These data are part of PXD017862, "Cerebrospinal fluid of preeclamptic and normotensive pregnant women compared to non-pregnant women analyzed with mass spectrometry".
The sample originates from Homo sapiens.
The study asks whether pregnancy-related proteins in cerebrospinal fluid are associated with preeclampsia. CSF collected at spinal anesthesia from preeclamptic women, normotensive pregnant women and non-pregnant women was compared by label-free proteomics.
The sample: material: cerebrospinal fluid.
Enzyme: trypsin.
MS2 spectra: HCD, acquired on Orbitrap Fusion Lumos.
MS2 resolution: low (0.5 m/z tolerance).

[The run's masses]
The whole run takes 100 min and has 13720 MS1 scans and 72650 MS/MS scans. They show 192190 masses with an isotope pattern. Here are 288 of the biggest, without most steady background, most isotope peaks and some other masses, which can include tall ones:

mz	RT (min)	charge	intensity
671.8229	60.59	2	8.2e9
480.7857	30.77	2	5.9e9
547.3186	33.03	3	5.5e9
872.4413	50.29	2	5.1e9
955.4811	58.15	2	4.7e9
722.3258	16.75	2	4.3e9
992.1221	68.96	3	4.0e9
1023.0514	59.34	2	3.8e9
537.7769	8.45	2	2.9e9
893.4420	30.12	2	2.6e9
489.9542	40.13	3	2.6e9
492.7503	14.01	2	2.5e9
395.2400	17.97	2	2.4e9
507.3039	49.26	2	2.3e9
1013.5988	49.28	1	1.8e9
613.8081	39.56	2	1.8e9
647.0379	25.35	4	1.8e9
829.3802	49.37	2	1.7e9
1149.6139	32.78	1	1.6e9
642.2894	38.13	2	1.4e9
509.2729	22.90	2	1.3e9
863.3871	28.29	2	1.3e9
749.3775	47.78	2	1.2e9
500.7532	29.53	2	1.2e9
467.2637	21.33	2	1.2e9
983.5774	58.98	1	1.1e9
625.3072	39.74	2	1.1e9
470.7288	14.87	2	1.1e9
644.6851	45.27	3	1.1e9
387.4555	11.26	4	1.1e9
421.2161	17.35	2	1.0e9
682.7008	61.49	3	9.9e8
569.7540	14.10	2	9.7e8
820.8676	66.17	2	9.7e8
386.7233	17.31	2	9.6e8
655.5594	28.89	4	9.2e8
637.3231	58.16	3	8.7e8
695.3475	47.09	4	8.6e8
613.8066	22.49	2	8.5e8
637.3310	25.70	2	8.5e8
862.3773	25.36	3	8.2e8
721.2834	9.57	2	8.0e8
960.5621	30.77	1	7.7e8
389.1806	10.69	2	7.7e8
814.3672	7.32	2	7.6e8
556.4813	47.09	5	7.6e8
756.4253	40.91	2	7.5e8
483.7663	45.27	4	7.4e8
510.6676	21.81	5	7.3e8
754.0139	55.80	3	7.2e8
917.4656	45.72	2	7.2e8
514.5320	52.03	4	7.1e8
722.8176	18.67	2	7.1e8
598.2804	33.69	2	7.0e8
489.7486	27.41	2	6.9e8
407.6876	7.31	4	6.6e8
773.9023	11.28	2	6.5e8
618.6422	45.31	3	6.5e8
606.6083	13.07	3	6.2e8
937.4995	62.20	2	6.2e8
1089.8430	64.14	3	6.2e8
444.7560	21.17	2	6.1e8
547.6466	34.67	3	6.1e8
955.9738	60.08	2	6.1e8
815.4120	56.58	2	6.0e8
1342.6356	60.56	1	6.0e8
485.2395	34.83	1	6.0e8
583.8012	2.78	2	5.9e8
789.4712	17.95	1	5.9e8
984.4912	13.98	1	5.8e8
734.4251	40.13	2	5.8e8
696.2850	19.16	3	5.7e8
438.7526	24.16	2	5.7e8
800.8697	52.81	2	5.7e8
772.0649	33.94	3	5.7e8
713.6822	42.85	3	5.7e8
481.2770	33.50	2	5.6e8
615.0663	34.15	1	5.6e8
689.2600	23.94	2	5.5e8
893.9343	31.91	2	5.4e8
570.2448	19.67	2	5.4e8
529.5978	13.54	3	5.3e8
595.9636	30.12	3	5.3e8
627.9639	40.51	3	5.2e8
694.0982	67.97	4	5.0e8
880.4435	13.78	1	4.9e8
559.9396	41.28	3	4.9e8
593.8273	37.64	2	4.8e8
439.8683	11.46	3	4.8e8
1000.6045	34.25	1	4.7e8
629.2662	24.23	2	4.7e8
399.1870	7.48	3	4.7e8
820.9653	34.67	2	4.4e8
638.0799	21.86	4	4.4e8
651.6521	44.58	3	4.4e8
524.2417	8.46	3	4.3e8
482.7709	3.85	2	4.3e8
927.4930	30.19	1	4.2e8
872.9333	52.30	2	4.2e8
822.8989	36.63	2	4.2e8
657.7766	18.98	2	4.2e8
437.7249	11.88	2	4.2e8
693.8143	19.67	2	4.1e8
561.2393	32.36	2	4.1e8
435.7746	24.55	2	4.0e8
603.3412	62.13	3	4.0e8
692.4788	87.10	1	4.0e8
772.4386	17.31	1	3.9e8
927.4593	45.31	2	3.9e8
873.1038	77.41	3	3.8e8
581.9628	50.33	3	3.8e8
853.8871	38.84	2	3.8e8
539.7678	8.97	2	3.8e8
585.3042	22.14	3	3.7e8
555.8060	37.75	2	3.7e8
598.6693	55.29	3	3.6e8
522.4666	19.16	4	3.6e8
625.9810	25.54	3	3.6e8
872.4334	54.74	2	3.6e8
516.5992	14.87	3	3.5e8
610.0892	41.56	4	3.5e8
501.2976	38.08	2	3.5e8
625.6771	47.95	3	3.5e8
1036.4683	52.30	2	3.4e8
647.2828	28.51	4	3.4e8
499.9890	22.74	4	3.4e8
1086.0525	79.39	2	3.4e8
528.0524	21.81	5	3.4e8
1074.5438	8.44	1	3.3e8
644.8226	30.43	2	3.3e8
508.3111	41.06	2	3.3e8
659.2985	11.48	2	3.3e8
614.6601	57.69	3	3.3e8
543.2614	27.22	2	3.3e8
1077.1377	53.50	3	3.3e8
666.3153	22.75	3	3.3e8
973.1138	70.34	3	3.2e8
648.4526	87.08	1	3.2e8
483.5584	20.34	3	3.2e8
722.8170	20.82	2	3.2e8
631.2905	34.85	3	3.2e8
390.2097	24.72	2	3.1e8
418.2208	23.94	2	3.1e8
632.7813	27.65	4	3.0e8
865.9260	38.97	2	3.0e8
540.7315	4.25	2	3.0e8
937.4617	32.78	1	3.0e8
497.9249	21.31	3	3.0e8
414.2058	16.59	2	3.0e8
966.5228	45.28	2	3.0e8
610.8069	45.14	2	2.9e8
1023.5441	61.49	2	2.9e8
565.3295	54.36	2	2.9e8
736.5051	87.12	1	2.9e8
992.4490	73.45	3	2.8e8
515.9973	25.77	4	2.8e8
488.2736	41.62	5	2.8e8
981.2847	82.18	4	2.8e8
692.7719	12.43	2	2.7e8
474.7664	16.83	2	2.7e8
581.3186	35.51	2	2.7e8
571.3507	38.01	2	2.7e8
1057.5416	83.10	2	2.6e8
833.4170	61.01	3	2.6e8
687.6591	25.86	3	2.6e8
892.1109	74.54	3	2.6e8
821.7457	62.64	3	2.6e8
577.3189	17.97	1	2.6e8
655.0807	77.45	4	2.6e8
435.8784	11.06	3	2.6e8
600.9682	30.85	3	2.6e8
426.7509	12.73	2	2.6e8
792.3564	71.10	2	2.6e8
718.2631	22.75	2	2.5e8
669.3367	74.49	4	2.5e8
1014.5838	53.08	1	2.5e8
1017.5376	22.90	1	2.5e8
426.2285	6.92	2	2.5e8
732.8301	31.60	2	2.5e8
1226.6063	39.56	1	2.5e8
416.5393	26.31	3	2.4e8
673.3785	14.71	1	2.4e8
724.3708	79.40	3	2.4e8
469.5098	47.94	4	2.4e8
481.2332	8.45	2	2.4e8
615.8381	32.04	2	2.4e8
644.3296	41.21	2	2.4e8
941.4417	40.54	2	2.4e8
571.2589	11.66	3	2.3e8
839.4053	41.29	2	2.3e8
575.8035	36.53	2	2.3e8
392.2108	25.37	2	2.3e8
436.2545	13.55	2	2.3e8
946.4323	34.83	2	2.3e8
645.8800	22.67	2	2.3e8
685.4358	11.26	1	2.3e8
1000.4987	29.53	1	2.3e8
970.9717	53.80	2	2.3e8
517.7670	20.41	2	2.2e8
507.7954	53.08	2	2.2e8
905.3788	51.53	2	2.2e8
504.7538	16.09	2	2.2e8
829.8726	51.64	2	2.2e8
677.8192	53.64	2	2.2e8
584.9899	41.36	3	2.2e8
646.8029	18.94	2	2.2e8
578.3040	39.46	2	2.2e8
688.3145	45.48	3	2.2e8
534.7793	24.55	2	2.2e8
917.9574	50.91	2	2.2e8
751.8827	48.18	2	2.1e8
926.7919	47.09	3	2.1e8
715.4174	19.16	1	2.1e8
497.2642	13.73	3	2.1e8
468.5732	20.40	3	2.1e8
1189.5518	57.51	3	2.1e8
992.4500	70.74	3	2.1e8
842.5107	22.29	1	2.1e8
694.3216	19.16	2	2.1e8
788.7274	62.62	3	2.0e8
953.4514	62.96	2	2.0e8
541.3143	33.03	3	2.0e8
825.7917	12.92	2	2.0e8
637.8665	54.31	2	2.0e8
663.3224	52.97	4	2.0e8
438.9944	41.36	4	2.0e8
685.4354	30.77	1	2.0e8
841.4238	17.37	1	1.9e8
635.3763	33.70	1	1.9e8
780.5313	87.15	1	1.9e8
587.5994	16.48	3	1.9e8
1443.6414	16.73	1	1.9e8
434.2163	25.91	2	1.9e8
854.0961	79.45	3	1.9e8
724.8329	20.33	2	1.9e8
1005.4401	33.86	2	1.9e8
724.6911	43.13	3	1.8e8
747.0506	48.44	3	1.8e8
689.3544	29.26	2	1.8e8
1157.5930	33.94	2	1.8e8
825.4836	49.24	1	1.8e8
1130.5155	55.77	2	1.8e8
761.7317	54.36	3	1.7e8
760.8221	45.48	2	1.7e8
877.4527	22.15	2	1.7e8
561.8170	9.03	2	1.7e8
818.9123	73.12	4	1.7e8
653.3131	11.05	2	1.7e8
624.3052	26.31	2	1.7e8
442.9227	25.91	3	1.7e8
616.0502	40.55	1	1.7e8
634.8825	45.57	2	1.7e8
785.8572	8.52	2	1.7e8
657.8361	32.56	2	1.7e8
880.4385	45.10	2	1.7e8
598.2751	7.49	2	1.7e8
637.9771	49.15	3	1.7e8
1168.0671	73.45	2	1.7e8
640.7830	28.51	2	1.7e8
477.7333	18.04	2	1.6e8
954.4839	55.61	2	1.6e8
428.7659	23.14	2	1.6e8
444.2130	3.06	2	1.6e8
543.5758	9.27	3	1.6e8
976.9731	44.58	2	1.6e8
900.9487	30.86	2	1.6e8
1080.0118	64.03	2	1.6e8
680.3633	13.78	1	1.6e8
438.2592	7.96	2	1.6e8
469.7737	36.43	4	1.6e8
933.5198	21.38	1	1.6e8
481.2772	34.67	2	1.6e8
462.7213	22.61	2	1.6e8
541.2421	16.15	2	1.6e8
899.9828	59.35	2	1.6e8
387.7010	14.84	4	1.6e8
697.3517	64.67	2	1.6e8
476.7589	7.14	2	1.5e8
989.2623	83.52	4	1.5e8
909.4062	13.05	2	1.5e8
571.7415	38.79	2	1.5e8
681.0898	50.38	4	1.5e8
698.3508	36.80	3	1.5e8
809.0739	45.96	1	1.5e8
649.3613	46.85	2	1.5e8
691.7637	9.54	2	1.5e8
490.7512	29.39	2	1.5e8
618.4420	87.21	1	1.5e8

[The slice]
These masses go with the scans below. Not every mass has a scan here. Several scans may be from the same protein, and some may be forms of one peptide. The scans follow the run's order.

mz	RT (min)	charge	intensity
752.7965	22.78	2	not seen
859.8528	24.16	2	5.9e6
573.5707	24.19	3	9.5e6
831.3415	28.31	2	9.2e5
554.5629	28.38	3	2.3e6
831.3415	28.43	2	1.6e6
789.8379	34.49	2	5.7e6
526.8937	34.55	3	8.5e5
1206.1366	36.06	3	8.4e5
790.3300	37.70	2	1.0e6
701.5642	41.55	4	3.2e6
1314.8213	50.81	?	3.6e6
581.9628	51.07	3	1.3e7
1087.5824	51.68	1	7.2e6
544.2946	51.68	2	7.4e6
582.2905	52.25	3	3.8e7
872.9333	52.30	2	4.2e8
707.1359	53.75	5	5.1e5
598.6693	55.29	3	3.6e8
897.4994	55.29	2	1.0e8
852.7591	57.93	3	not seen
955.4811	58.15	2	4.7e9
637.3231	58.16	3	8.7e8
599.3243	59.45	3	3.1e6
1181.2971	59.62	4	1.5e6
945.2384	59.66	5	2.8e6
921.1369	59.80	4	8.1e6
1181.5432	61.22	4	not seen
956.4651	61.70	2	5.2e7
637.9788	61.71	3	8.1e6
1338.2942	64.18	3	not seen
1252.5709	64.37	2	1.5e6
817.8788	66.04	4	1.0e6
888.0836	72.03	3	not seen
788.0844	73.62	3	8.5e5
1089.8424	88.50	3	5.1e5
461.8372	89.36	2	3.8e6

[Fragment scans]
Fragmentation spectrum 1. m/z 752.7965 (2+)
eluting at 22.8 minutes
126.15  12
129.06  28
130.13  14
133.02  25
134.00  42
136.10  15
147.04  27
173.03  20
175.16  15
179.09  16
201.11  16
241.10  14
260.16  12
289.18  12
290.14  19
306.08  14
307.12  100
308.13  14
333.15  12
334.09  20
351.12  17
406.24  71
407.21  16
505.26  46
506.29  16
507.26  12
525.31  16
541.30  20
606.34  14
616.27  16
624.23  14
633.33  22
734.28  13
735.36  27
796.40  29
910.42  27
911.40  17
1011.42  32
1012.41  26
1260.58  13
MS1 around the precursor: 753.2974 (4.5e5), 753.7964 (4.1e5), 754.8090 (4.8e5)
Ions assigned: 129.06 y1-H2O, 136.10 imm. Y, 147.04 y1, 173.03 b2, 289.18 y2-H2O, 290.14 y2-NH3, 307.12 y2, 333.15 b3, 406.24 y3, 407.21 y3 M+1, 505.26 y4, 506.29 y4 M+1, 616.27 y5-NH3, 633.33 y5, 796.40 y6, 911.40 y7, 1012.41 y8
Possible sequences:
* GDC(cam)C(cam)TN(deam)YQVVC(cam)K, highly likely, 95%

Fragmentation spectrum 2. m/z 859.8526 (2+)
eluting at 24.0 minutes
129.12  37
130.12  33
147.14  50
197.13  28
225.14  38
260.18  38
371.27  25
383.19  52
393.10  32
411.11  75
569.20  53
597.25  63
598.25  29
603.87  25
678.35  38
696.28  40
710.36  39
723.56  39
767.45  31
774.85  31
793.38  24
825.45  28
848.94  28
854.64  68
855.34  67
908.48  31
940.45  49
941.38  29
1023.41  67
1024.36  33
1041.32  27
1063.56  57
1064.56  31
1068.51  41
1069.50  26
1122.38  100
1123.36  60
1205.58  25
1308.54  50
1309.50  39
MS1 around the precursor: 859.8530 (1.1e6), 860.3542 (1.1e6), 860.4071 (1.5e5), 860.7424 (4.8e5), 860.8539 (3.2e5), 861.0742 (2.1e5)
Ions assigned: 129.12 y1-H2O, 147.14 y1, 260.18 y2, 371.27 y3-H2O, 383.19 a4, 393.10 b4-H2O, 411.11 b4, 569.20 a5, 597.25 b5, 598.25 b5 M+1, 678.35 y5, 696.28 b6, 723.56 y11++, 793.38 y6, 908.48 y7, 1023.41 y8, 1024.36 y8 M+1, 1041.32 b9, 1122.38 y9, 1123.36 y9 M+1, 1308.54 y10, 1309.50 y10 M+1
Possible sequences:
* GESHWVDDDC(cam)EEIK, almost certain, 99%

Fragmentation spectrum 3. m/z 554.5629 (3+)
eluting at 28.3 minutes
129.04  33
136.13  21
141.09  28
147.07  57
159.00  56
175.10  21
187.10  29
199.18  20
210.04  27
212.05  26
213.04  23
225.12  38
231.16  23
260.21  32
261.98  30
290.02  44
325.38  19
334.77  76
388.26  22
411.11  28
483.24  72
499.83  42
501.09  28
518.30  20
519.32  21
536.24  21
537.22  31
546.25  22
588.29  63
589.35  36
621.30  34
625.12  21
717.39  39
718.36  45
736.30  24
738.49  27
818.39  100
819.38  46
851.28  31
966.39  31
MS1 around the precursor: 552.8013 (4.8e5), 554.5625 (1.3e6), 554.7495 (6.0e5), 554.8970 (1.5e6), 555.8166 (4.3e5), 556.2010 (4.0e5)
Compared with scan 2, this peptide measures about 57.02 Da lighter. Recurring here: scan 2's b4, y1 and y2. Moved by the same mass: that scan's y5 to 621.30, y6 to 736.30, y7 to 851.28, y8 to 966.39.
Ions assigned: 129.04 y1-H2O, 147.07 y1, 159.00 imm. W, 187.10 b2, 260.21 y2, 411.11 b4, 518.30 y4, 621.30 y5, 736.30 y6, 738.49 y12++, 851.28 y7, 966.39 y8
Possible sequences:
* GESHWVDDDCEEIK, almost certain, 99%

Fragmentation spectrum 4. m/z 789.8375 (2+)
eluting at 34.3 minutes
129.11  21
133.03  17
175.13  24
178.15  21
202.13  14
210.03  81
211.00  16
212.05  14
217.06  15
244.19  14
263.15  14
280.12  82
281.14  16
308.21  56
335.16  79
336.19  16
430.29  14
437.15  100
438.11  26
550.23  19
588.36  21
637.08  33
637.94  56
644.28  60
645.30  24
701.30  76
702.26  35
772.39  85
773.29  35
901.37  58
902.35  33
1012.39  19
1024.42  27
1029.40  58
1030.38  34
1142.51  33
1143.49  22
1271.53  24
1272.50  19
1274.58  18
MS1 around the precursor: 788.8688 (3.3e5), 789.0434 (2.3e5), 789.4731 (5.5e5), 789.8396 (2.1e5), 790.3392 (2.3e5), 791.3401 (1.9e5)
Ions assigned: 133.03 a1, 175.13 y1, 280.12 a2, 308.21 b2, 335.16 y2, 437.15 b3, 438.11 b3 M+1, 550.23 b4, 644.28 y5, 645.30 y5 M+1, 701.30 y6, 702.26 y6 M+1, 772.39 y7, 773.29 y7 M+1, 901.37 y8, 902.35 y8 M+1, 1012.39 y9-NH3, 1029.40 y9, 1030.38 y9 M+1, 1142.51 y10, 1143.49 y10 M+1, 1271.53 y11, 1272.50 y11 M+1
Possible sequences:
* C(cam)FELQEAGPPDC(cam)R, almost certain, 99%

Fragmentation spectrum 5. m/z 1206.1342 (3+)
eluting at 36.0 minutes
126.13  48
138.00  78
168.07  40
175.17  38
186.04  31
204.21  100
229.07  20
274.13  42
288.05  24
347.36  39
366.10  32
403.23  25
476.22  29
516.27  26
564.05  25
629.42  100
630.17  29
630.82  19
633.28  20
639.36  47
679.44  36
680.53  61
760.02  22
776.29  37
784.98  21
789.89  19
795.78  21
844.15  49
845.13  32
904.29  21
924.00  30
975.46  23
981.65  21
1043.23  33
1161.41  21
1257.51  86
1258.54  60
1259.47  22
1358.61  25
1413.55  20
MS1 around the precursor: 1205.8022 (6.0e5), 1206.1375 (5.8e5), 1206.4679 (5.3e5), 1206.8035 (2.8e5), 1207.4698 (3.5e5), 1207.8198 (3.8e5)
Ions assigned: 175.17 y1, 229.07 b2, 347.36 y3, 476.22 y4, 516.27 b5, 629.42 y11++, 639.36 y5, 679.44 b6, 760.02 y13++, 776.29 y6, 795.78 y14++, 844.15 y15++, 904.29 y7, 924.00 y16++, 975.46 y8, 1257.51 y11, 1258.54 y11 M+1, 1358.61 y12, 1413.55 b12
Possible sequences:
* LDDGDYLC(cam)EDGC(cam)QNNC(cam)PAC(cam)TPGQAQHYEGDR picked at isotope +1, more likely than not, 80%
* none of these, less likely, 20%

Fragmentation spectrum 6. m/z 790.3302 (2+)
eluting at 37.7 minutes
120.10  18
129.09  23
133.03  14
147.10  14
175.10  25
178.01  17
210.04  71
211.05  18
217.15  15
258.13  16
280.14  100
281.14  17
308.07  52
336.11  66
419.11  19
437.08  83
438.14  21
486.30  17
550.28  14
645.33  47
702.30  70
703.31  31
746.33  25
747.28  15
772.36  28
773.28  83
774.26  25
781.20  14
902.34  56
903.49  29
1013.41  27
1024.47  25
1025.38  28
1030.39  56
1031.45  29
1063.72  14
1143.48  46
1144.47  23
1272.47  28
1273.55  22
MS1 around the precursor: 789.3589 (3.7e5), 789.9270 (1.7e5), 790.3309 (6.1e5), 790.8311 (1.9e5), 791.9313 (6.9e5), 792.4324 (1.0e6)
Ions assigned: none
Possible sequences: unidentified

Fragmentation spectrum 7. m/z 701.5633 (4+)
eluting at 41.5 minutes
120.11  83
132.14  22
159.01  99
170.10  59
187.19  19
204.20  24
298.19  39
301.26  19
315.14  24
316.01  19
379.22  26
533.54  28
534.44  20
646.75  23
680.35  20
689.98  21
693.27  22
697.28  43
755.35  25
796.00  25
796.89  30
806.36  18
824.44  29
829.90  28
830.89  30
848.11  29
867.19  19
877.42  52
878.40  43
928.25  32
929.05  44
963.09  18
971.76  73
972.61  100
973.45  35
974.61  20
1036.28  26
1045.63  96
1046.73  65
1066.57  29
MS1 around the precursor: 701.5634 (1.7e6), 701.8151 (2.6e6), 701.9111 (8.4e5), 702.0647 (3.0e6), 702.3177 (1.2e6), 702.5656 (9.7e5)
Ions assigned: 120.11 imm. F, 159.01 imm. W, 298.19 b2-NH3, 315.14 b2, 689.98 y11++, 755.35 y12++ or b19+++, 796.00 y13-H2O++, 928.25 y7 or y15++, 963.09 y16-H2O++, 971.76 y16++, 1045.63 y17++
Possible sequences:
* WQEGNVFSC(cam)SVMHEALHNHYTQ(deam)K, about even, 55%
* WQEGNVFSC(cam)SVMHEALHN(deam)HYTQK, less likely, 30%
* none of these, less likely, 15%

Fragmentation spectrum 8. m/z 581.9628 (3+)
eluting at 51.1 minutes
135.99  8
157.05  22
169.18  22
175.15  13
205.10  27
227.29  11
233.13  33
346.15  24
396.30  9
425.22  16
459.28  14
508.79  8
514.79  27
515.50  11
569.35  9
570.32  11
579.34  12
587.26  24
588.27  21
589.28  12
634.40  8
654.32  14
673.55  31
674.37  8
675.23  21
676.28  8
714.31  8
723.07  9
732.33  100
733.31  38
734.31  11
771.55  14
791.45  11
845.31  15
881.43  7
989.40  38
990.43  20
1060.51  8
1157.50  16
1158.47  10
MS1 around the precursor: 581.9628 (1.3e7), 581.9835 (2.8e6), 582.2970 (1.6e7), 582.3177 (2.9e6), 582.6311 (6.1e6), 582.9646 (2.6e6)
Ions assigned: 135.99 imm. Y, 157.05 y1-H2O, 175.15 y1, 205.10 a2, 233.13 b2, 346.15 b3, 425.22 y3, 459.28 b4, 569.35 b5-H2O, 587.26 b5, 588.27 y4, 634.40 y12-H2O++, 675.23 y5, 676.28 y5 M+1, 714.31 y6-H2O, 732.33 y6, 733.31 y6 M+1, 845.31 y7, 881.43 b9-H2O, 989.40 y9, 990.43 y9 M+1, 1060.51 y10, 1157.50 y11, 1158.47 y11 M+1
Possible sequences:
* TMLLQPAGSLGSYSYR, almost certain, 99%

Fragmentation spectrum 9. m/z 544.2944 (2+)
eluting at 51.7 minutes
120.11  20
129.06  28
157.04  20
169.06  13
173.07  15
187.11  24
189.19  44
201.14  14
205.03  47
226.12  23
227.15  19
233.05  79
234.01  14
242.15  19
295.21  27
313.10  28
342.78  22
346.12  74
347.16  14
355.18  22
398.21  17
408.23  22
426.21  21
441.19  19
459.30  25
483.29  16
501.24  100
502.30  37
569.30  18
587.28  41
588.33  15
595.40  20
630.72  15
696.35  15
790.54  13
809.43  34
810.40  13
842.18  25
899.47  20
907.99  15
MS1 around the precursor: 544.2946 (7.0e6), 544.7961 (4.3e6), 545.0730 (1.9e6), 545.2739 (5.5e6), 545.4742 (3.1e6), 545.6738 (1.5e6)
Relative to scan 8, this peptide measures about 656.29 Da lighter. Recurring here: scan 8's b2, b3, b4 and b5. Moved by the same mass: scan 8's y7 to 189.19 (y2 here), y11 to 501.24 (y6 here).
Ions assigned: 189.19 y2, 205.03 a2, 233.05 b2, 346.12 b3, 441.19 b4-H2O, 459.30 b4, 501.24 y6, 502.30 y6 M+1, 569.30 b5-H2O, 587.28 b5, 588.33 b5 M+1, 899.47 b9
Possible sequences:
* TMLLQPAGSLG, almost certain, 99%

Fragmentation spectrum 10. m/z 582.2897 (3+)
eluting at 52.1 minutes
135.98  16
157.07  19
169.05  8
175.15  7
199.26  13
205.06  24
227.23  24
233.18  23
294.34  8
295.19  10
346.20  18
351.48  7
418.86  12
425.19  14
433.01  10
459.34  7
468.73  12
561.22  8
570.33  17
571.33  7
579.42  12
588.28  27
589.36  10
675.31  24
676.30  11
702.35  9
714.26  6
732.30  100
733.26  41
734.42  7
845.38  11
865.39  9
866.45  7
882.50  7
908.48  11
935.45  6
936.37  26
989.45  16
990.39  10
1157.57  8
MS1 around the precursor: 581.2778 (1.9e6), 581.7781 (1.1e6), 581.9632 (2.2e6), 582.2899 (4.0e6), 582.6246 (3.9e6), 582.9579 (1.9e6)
Relative to scan 8, the neutral mass is about 0.98 Da heavier. The peaks in common include scan 8's b3, b4, y1, y3, y5, y6, y7 and y9.
Ions assigned: 135.98 imm. Y, 157.07 y1-H2O, 175.15 y1, 205.06 a2, 233.18 b2, 346.20 b3, 425.19 y3, 459.34 b4, 579.42 y11++ or b12++, 588.28 y4 or b5, 675.31 y5, 676.30 y5 M+1, 714.26 y6-H2O, 732.30 y6, 733.26 y6 M+1, 845.38 y7, 882.50 b9-H2O, 989.45 y9, 990.39 y9 M+1
Possible sequences:
* TMLLQ(deam)PAGSLGSYSYR, highly likely, 95%

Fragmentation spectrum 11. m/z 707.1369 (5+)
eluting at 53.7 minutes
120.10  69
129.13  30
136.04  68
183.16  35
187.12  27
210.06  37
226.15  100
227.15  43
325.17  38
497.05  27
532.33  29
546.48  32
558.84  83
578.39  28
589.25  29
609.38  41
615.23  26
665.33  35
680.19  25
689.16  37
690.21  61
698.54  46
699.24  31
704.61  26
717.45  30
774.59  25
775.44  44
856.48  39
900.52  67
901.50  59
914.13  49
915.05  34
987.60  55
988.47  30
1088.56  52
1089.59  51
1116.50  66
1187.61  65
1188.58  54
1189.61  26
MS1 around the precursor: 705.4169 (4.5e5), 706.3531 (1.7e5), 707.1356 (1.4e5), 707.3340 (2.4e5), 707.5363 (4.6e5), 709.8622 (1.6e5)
Ions assigned: 120.10 imm. F, 129.13 y1-H2O, 136.04 imm. Y, 497.05 b9++, 546.48 b10++, 578.39 y10++, 589.25 b5-H2O, 615.23 y5-NH3, 717.45 y12++, 856.48 y14++, 914.13 y15++, 987.60 y16++
Possible sequences:
* YASERN(deam)GVNVISGPIFDYDYDGLHDTEDKIK, more likely than not, 75%
* YASERNGVN(deam)VISGPIFDYDYDGLHDTEDKIK, less likely, 10%

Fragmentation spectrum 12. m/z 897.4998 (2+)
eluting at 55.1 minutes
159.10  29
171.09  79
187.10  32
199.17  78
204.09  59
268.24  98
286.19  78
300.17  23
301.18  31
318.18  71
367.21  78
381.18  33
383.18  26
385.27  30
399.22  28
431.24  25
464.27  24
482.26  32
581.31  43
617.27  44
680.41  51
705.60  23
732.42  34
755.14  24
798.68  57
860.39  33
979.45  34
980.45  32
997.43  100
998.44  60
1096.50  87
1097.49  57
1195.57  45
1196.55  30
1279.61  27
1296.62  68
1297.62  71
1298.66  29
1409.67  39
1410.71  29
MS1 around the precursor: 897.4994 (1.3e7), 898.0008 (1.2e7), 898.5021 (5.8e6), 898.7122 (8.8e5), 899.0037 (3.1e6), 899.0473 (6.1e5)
Ions assigned: 159.10 imm. W, 171.09 a2, 187.10 y2-NH3, 199.17 b2, 204.09 y2, 286.19 b3, 300.17 y3-H2O, 318.18 y3, 367.21 b4-H2O, 385.27 b4, 431.24 y4, 581.31 b6-H2O, 617.27 y5, 680.41 b7-H2O, 705.60 y12++, 732.42 y6, 755.14 y13++, 798.68 y14++, 860.39 y7, 997.43 y8, 998.44 y8 M+1, 1096.50 y9, 1097.49 y9 M+1, 1195.57 y10, 1196.55 y10 M+1, 1279.61 y11-NH3, 1296.62 y11, 1409.67 y12, 1410.71 y12 M+1
Possible sequences:
* VVSVLTVVHQDWLNGK, almost certain, 99%

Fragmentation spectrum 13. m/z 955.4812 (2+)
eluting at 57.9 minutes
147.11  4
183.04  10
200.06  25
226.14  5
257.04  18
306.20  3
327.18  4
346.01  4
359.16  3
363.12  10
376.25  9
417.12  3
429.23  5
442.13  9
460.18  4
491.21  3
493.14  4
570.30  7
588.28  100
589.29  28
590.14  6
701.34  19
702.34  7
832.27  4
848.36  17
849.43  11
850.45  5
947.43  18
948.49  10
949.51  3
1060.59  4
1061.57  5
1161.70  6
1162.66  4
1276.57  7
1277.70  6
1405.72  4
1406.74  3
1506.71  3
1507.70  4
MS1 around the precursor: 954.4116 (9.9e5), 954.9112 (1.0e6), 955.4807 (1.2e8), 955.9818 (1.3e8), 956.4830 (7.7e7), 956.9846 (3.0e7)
Ions assigned: 147.11 y1, 183.04 b2-NH3, 200.06 b2, 257.04 b3, 346.01 y3-NH3, 363.12 y3, 376.25 a4, 491.21 y4, 570.30 y5-H2O, 588.28 y5, 589.29 y5 M+1, 701.34 y6, 702.34 y6 M+1, 832.27 b8-H2O, 848.36 y7, 849.43 y7 M+1, 947.43 y8, 948.49 y8 M+1, 1060.59 y9, 1161.70 y10, 1162.66 y10 M+1, 1276.57 y11, 1277.70 y11 M+1, 1405.72 y12, 1406.74 y12 M+1, 1506.71 y13
Possible sequences:
* AQGFTEDTIVFLPQTDK, almost certain, 99%

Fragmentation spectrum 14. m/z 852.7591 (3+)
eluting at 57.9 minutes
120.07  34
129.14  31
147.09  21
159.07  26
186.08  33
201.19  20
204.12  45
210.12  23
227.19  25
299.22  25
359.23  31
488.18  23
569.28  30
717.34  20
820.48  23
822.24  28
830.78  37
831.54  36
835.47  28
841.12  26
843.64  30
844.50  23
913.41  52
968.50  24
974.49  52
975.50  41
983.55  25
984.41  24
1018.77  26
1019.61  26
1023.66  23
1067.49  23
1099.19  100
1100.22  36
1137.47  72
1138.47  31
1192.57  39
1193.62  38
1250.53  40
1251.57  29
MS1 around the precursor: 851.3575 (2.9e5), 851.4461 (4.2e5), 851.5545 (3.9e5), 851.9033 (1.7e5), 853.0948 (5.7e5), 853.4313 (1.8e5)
Ions assigned: 147.09 y1, 359.23 y3, 488.18 y4, 569.28 b11++, 717.34 b14-NH3++ or b14-H2O++, 820.48 b8, 974.49 y9, 1023.66 y19-H2O++, 1099.19 b21++, 1137.47 b11, 1138.47 b11 M+1, 1192.57 y11, 1250.53 b12, 1251.57 b12 M+1
Possible sequences:
* AAIVHNVDSDDLISMGSNDIEVLK picked at isotope +1, more likely than not, 75%
* AAIVHNVDSDDLISMGSN(deam)DIEVLK, less likely, 10%
* none of these, less likely, 15%

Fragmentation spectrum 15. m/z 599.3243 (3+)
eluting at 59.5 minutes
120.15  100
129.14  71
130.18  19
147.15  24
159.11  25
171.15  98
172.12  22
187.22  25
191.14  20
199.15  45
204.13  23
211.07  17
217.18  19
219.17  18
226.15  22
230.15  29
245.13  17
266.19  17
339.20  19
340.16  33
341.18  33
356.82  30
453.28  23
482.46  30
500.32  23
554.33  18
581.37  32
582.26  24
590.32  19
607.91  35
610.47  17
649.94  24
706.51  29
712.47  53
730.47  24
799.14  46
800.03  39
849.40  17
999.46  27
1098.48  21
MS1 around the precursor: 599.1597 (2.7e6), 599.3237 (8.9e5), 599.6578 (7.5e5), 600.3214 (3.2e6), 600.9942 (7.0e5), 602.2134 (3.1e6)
Relative to scan 12, the neutral mass is about 1.97 Da heavier. Recurring here: scan 12's b2, y2 and y14++.
Ions assigned: 129.14 y1-H2O, 147.15 y1, 159.11 imm. W, 171.15 a2, 199.15 b2, 204.13 y2, 500.32 y8++, 590.32 b11++ or y10-H2O++, 649.94 y11++, 706.51 y12++, 730.47 b13-H2O++, 799.14 y14++, 849.40 y15++, 999.46 y8, 1098.48 y9
Possible sequences:
* VVSVLTVVHQ(deam)DWLN(deam)GK, highly likely, 90%

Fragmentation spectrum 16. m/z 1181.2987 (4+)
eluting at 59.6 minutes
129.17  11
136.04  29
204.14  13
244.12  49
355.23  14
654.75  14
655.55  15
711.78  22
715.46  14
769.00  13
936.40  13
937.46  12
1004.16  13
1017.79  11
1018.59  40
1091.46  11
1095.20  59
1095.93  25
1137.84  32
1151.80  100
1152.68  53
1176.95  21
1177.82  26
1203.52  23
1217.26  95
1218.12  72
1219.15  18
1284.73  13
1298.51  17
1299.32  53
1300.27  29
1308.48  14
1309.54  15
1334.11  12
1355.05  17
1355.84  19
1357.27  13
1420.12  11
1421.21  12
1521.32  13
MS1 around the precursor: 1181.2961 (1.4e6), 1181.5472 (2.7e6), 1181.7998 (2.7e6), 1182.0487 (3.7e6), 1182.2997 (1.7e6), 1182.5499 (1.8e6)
Ions assigned: 129.17 y1-H2O, 136.04 imm. Y, 244.12 y2, 355.23 y3-H2O, 654.75 y11++, 715.46 y6, 769.00 y13++, 936.40 b16++, 1017.79 b17++, 1091.46 y9, 1095.20 b19++, 1151.80 b20++, 1176.95 p-H2O++++, 1217.26 b21++, 1298.51 b22++ or b33+++, 1308.48 y11, 1355.05 b23++
Possible sequences:
* TNTFRPTMPEEVTRPNYPGIMYLQSDFDLGC(cam)TC(cam)DDKVEPK, highly likely, 90%

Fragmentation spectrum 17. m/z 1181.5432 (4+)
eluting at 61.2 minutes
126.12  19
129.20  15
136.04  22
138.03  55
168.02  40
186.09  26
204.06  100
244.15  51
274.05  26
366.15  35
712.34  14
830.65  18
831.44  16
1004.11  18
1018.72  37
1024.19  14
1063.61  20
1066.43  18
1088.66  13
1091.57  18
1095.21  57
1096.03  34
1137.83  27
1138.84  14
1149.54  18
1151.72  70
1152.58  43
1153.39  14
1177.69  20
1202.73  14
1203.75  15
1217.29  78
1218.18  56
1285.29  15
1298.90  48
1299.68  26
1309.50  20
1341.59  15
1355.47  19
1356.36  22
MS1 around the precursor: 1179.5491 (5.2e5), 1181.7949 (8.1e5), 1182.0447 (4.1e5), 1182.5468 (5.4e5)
Against scan 16, the neutral mass is about 0.98 Da heavier. The peaks in common include that scan's b20++, b21++, b23++, y2 and y9.
Ions assigned: 129.20 y1-H2O, 136.04 imm. Y, 244.15 y2, 830.65 y7, 1018.72 b17++, 1091.57 y9, 1151.72 b20++, 1217.29 b21++, 1298.90 b33+++ or b22++, 1355.47 b23++
Possible sequences:
* TN(deam)TFRPTMPEEVTRPNYPGIMYLQSDFDLGC(cam)TC(cam)DDKVEPK, about even, 55%
* TNTFRPTMPEEVTRPNYPGIMYLQSDFDLGC(cam)TC(cam)DDKVEPK picked at isotope +1, less likely, 15%
* TNTFRPTMPEEVTRPN(deam)YPGIMYLQSDFDLGC(cam)TC(cam)DDKVEPK, less likely, 5%
* none of these, less likely, 25%

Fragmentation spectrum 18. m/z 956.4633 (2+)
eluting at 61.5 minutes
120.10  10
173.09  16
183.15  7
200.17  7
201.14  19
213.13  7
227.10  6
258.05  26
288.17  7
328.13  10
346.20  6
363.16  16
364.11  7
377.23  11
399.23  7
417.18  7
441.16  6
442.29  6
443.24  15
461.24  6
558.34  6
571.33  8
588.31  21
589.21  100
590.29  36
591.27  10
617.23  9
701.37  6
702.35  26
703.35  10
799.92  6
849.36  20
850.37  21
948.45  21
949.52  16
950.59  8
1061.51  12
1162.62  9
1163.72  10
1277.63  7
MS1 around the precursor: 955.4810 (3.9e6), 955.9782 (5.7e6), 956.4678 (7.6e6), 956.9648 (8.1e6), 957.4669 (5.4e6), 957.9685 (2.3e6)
Ions assigned: 120.10 imm. F, 173.09 a2, 183.15 b2-H2O, 201.14 b2, 258.05 b3, 346.20 y3-NH3, 363.16 y3, 377.23 a4, 571.33 y5-H2O, 589.21 y5, 590.29 y5 M+1, 617.23 b6-H2O, 702.35 y6, 703.35 y6 M+1, 849.36 y7, 948.45 y8, 1061.51 y9, 1162.62 y10, 1277.63 y11
Possible sequences:
* AQ(deam)GFTEDTIVFLPQ(deam)TDK, highly likely, 95%

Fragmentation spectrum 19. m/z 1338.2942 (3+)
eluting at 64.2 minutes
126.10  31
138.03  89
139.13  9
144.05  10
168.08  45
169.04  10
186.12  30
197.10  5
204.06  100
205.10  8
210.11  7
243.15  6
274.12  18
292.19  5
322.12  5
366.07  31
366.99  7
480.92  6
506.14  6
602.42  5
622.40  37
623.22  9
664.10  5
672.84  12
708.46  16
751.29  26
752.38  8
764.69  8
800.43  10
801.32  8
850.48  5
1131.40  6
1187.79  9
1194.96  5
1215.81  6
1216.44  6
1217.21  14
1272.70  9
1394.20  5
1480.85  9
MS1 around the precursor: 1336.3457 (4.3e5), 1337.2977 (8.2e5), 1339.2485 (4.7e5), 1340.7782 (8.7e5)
Ions assigned: none
Possible sequences: unknown

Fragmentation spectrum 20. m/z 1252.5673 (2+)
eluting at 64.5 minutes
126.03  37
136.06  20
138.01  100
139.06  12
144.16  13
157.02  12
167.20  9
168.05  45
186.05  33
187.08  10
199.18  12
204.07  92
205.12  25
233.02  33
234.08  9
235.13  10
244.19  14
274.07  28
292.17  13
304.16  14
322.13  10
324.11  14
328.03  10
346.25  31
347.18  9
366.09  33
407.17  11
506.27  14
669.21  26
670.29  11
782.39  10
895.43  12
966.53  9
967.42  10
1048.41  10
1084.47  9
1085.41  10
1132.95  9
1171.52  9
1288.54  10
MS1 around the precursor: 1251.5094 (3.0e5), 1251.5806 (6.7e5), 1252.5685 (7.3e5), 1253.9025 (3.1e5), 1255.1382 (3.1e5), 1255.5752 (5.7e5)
Ions assigned: 136.06 imm. Y, 157.02 a2, 167.20 b2-H2O, 304.16 b3-H2O, 322.13 b3, 366.09 y3, 1084.47 b10-H2O, 1171.52 b11-H2O, 1288.54 b12
Possible sequences:
* SPHWGSTYSVSVVETDYDQYAL, about even, 60%
* none of these, about even, 40%

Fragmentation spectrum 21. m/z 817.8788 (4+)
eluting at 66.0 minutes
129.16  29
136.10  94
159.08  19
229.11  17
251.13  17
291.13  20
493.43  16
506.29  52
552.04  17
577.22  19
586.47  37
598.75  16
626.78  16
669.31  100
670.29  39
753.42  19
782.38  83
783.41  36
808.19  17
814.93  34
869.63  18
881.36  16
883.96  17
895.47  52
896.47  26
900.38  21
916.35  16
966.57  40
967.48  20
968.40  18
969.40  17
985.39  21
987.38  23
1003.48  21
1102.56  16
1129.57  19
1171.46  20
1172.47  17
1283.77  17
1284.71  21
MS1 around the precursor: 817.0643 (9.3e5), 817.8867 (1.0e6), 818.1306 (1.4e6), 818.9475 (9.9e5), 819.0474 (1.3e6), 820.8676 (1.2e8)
Ions assigned: 129.16 y1-H2O, 136.10 imm. Y, 159.08 imm. W, 291.13 y3, 506.29 y5, 552.04 b10++, 669.31 y6, 670.29 y6 M+1, 753.42 b7, 782.38 y7, 783.41 y7 M+1, 895.47 y8, 896.47 y8 M+1, 916.35 b8, 966.57 y9, 967.48 y9 M+1, 985.39 b9-H2O, 1003.48 b9, 1102.56 b10, 1129.57 y10, 1171.46 b11-H2O, 1172.47 b11-H2O M+1
Possible sequences:
* SPHWGSTYSVSVVETDYDQ(deam)YALLYSQGSK, more likely than not, 65%
* SPHWGSTYSVSVVETDYDQYALLYSQGSK picked at isotope +1, less likely, 15%
* none of these, less likely, 20%

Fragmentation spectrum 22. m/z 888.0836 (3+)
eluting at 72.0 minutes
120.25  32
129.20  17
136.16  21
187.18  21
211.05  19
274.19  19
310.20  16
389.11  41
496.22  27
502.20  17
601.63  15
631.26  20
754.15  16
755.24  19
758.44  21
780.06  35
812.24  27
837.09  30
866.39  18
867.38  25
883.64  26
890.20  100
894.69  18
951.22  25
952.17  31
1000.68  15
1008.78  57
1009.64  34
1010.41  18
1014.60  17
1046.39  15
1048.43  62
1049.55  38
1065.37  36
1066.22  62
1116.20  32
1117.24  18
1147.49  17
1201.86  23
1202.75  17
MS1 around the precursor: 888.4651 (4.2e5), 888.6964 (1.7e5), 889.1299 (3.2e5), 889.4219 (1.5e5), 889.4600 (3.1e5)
Ions assigned: 129.20 y1-H2O, 780.06 y17++, 866.39 y20++, 894.69 y21++, 951.22 y23++, 1008.78 y25++, 1046.39 b13
Possible sequences:
* Q(deam)Q(deam)PPHGGGGGGGGGGGAAMDPASSGPSKAKK, less likely, 10%
* QQ(deam)PPHGGGGGGGGGGGAAMDPASSGPSKAKK picked at isotope +1, less likely, 10%
* Q(deam)QPPHGGGGGGGGGGGAAMDPASSGPSKAKK picked at isotope +1, less likely, 5%
* none of these, more likely than not, 75%

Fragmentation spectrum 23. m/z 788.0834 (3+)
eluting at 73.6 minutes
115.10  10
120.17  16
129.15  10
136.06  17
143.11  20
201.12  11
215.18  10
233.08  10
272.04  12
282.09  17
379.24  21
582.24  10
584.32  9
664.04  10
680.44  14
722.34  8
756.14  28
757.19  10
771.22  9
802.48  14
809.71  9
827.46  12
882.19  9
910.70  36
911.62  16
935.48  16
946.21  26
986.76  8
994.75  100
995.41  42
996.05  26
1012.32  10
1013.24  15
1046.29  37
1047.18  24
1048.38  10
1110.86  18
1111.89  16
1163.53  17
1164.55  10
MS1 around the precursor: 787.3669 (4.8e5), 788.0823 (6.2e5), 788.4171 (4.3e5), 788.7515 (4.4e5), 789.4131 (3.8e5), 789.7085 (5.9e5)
Ions assigned: 115.10 a2, 120.17 imm. F, 143.11 b2, 379.24 y3, 582.24 b7-H2O, 680.44 y6, 827.46 y7, 882.19 y15++, 910.70 y16++, 935.48 b18++, 946.21 y17++, 994.75 y18++, 1046.29 y19++, 1110.86 y20++
Possible sequences:
* AAECPAGFVRPPLIIFSVDGFR, almost certain, 99%

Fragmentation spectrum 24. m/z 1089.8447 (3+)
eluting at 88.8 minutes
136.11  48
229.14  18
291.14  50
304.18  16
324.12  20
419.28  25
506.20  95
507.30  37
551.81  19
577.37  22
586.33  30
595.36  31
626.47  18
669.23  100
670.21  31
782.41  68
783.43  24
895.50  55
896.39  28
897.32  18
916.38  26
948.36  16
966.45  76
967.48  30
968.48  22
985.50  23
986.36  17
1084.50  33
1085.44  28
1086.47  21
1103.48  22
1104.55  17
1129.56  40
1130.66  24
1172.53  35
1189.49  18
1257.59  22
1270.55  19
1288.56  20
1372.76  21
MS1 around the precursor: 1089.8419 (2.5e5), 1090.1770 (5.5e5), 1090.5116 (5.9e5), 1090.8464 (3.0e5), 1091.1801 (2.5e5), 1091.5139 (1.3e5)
Ions assigned: 136.11 imm. Y, 291.14 y3, 304.18 b3-H2O, 419.28 y4, 506.20 y5, 507.30 y5 M+1, 551.81 b10++, 595.36 b11++, 669.23 y6, 670.21 y6 M+1, 782.41 y7, 783.43 y7 M+1, 895.50 y8, 896.39 y8 M+1, 916.38 b8, 948.36 b17++, 966.45 y9, 967.48 y9 M+1, 1129.56 y10, 1130.66 y10 M+1, 1189.49 b11, 1257.59 y11, 1270.55 b12-H2O, 1288.56 b12, 1372.76 y12 or b24-H2O++
Possible sequences:
* SPHWGSTYSVSVVETDYDQYALLYSQGSK, almost certain, 99%

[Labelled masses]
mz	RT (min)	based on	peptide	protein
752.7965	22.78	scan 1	GDC(cam)C(cam)TN(deam)YQVVC(cam)K	ENPP2
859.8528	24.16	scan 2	GESHWVDDDC(cam)EEIK	ENPP2
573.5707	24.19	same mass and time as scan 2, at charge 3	GESHWVDDDC(cam)EEIK	ENPP2
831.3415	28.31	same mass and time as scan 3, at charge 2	GESHWVDDDCEEIK	ENPP2
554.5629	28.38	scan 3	GESHWVDDDCEEIK	ENPP2
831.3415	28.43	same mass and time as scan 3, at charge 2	GESHWVDDDCEEIK	ENPP2
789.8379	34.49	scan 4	C(cam)FELQEAGPPDC(cam)R	ENPP2
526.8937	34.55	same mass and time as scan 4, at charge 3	C(cam)FELQEAGPPDC(cam)R	ENPP2
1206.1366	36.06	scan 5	LDDGDYLC(cam)EDGC(cam)QNNC(cam)PAC(cam)TPGQAQHYEGDR picked at isotope +1 (uncertain)	FCGBP, if the peptide is right
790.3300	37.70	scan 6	unknown	-
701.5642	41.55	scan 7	WQEGNVFSC(cam)SVMHEALHNHYTQ(deam)K (site uncertain)	IGHG4
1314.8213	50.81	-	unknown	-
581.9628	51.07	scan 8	TMLLQPAGSLGSYSYR	PTGDS
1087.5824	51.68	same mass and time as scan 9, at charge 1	TMLLQPAGSLG	PTGDS
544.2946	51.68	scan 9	TMLLQPAGSLG	PTGDS
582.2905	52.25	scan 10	TMLLQ(deam)PAGSLGSYSYR	PTGDS
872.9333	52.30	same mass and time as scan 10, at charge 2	TMLLQ(deam)PAGSLGSYSYR	PTGDS
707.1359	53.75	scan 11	YASERN(deam)GVNVISGPIFDYDYDGLHDTEDKIK (uncertain)	ENPP2
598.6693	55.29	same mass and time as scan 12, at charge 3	VVSVLTVVHQDWLNGK	IGHG2
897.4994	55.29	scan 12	VVSVLTVVHQDWLNGK	IGHG2
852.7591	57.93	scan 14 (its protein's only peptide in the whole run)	AAIVHNVDSDDLISMGSNDIEVLK picked at isotope +1 (modification uncertain)	RNF13 (rests on one peptide)
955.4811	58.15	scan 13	AQGFTEDTIVFLPQTDK	PTGDS
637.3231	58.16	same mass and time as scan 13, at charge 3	AQGFTEDTIVFLPQTDK	PTGDS
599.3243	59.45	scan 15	VVSVLTVVHQ(deam)DWLN(deam)GK	IGHG2
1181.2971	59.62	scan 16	TNTFRPTMPEEVTRPNYPGIMYLQSDFDLGC(cam)TC(cam)DDKVEPK	ENPP2
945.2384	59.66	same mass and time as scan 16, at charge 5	TNTFRPTMPEEVTRPNYPGIMYLQSDFDLGC(cam)TC(cam)DDKVEPK	ENPP2
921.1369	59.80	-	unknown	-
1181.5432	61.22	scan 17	TN(deam)TFRPTMPEEVTRPNYPGIMYLQSDFDLGC(cam)TC(cam)DDKVEPK (uncertain)	ENPP2, if the peptide is right
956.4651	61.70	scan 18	AQ(deam)GFTEDTIVFLPQ(deam)TDK	PTGDS
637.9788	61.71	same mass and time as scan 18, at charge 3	AQ(deam)GFTEDTIVFLPQ(deam)TDK	PTGDS
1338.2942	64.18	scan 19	unknown	-
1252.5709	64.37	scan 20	SPHWGSTYSVSVVETDYDQYAL (uncertain)	PTGDS, if the peptide is right
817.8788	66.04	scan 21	SPHWGSTYSVSVVETDYDQ(deam)YALLYSQGSK (uncertain)	PTGDS, if the peptide is right
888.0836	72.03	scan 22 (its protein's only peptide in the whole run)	Q(deam)Q(deam)PPHGGGGGGGGGGGAAMDPASSGPSKAKK (only a guess)	FOXF1, if the peptide is right (rests on one peptide)
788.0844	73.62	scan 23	AAECPAGFVRPPLIIFSVDGFR	ENPP2
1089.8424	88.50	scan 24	SPHWGSTYSVSVVETDYDQYALLYSQGSK	PTGDS
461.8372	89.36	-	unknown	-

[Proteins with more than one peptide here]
- Scans 1, 2, 3, 4, 11, 16 and 23: 6 peptides of Autotaxin (ENPP2, Q13822). These scans cover residues 63-75, 128-175, 537-576 and 724-754 of its 863 residues. Scan 17 may belong here too.
- Scans 8, 9, 10, 13, 18 and 24: 4 peptides of Prostaglandin-H2 D-isomerase (PTGDS, P41222). These scans cover residues 93-137 and 169-185 of its 190 residues. Scans 20 and 21 may belong here too.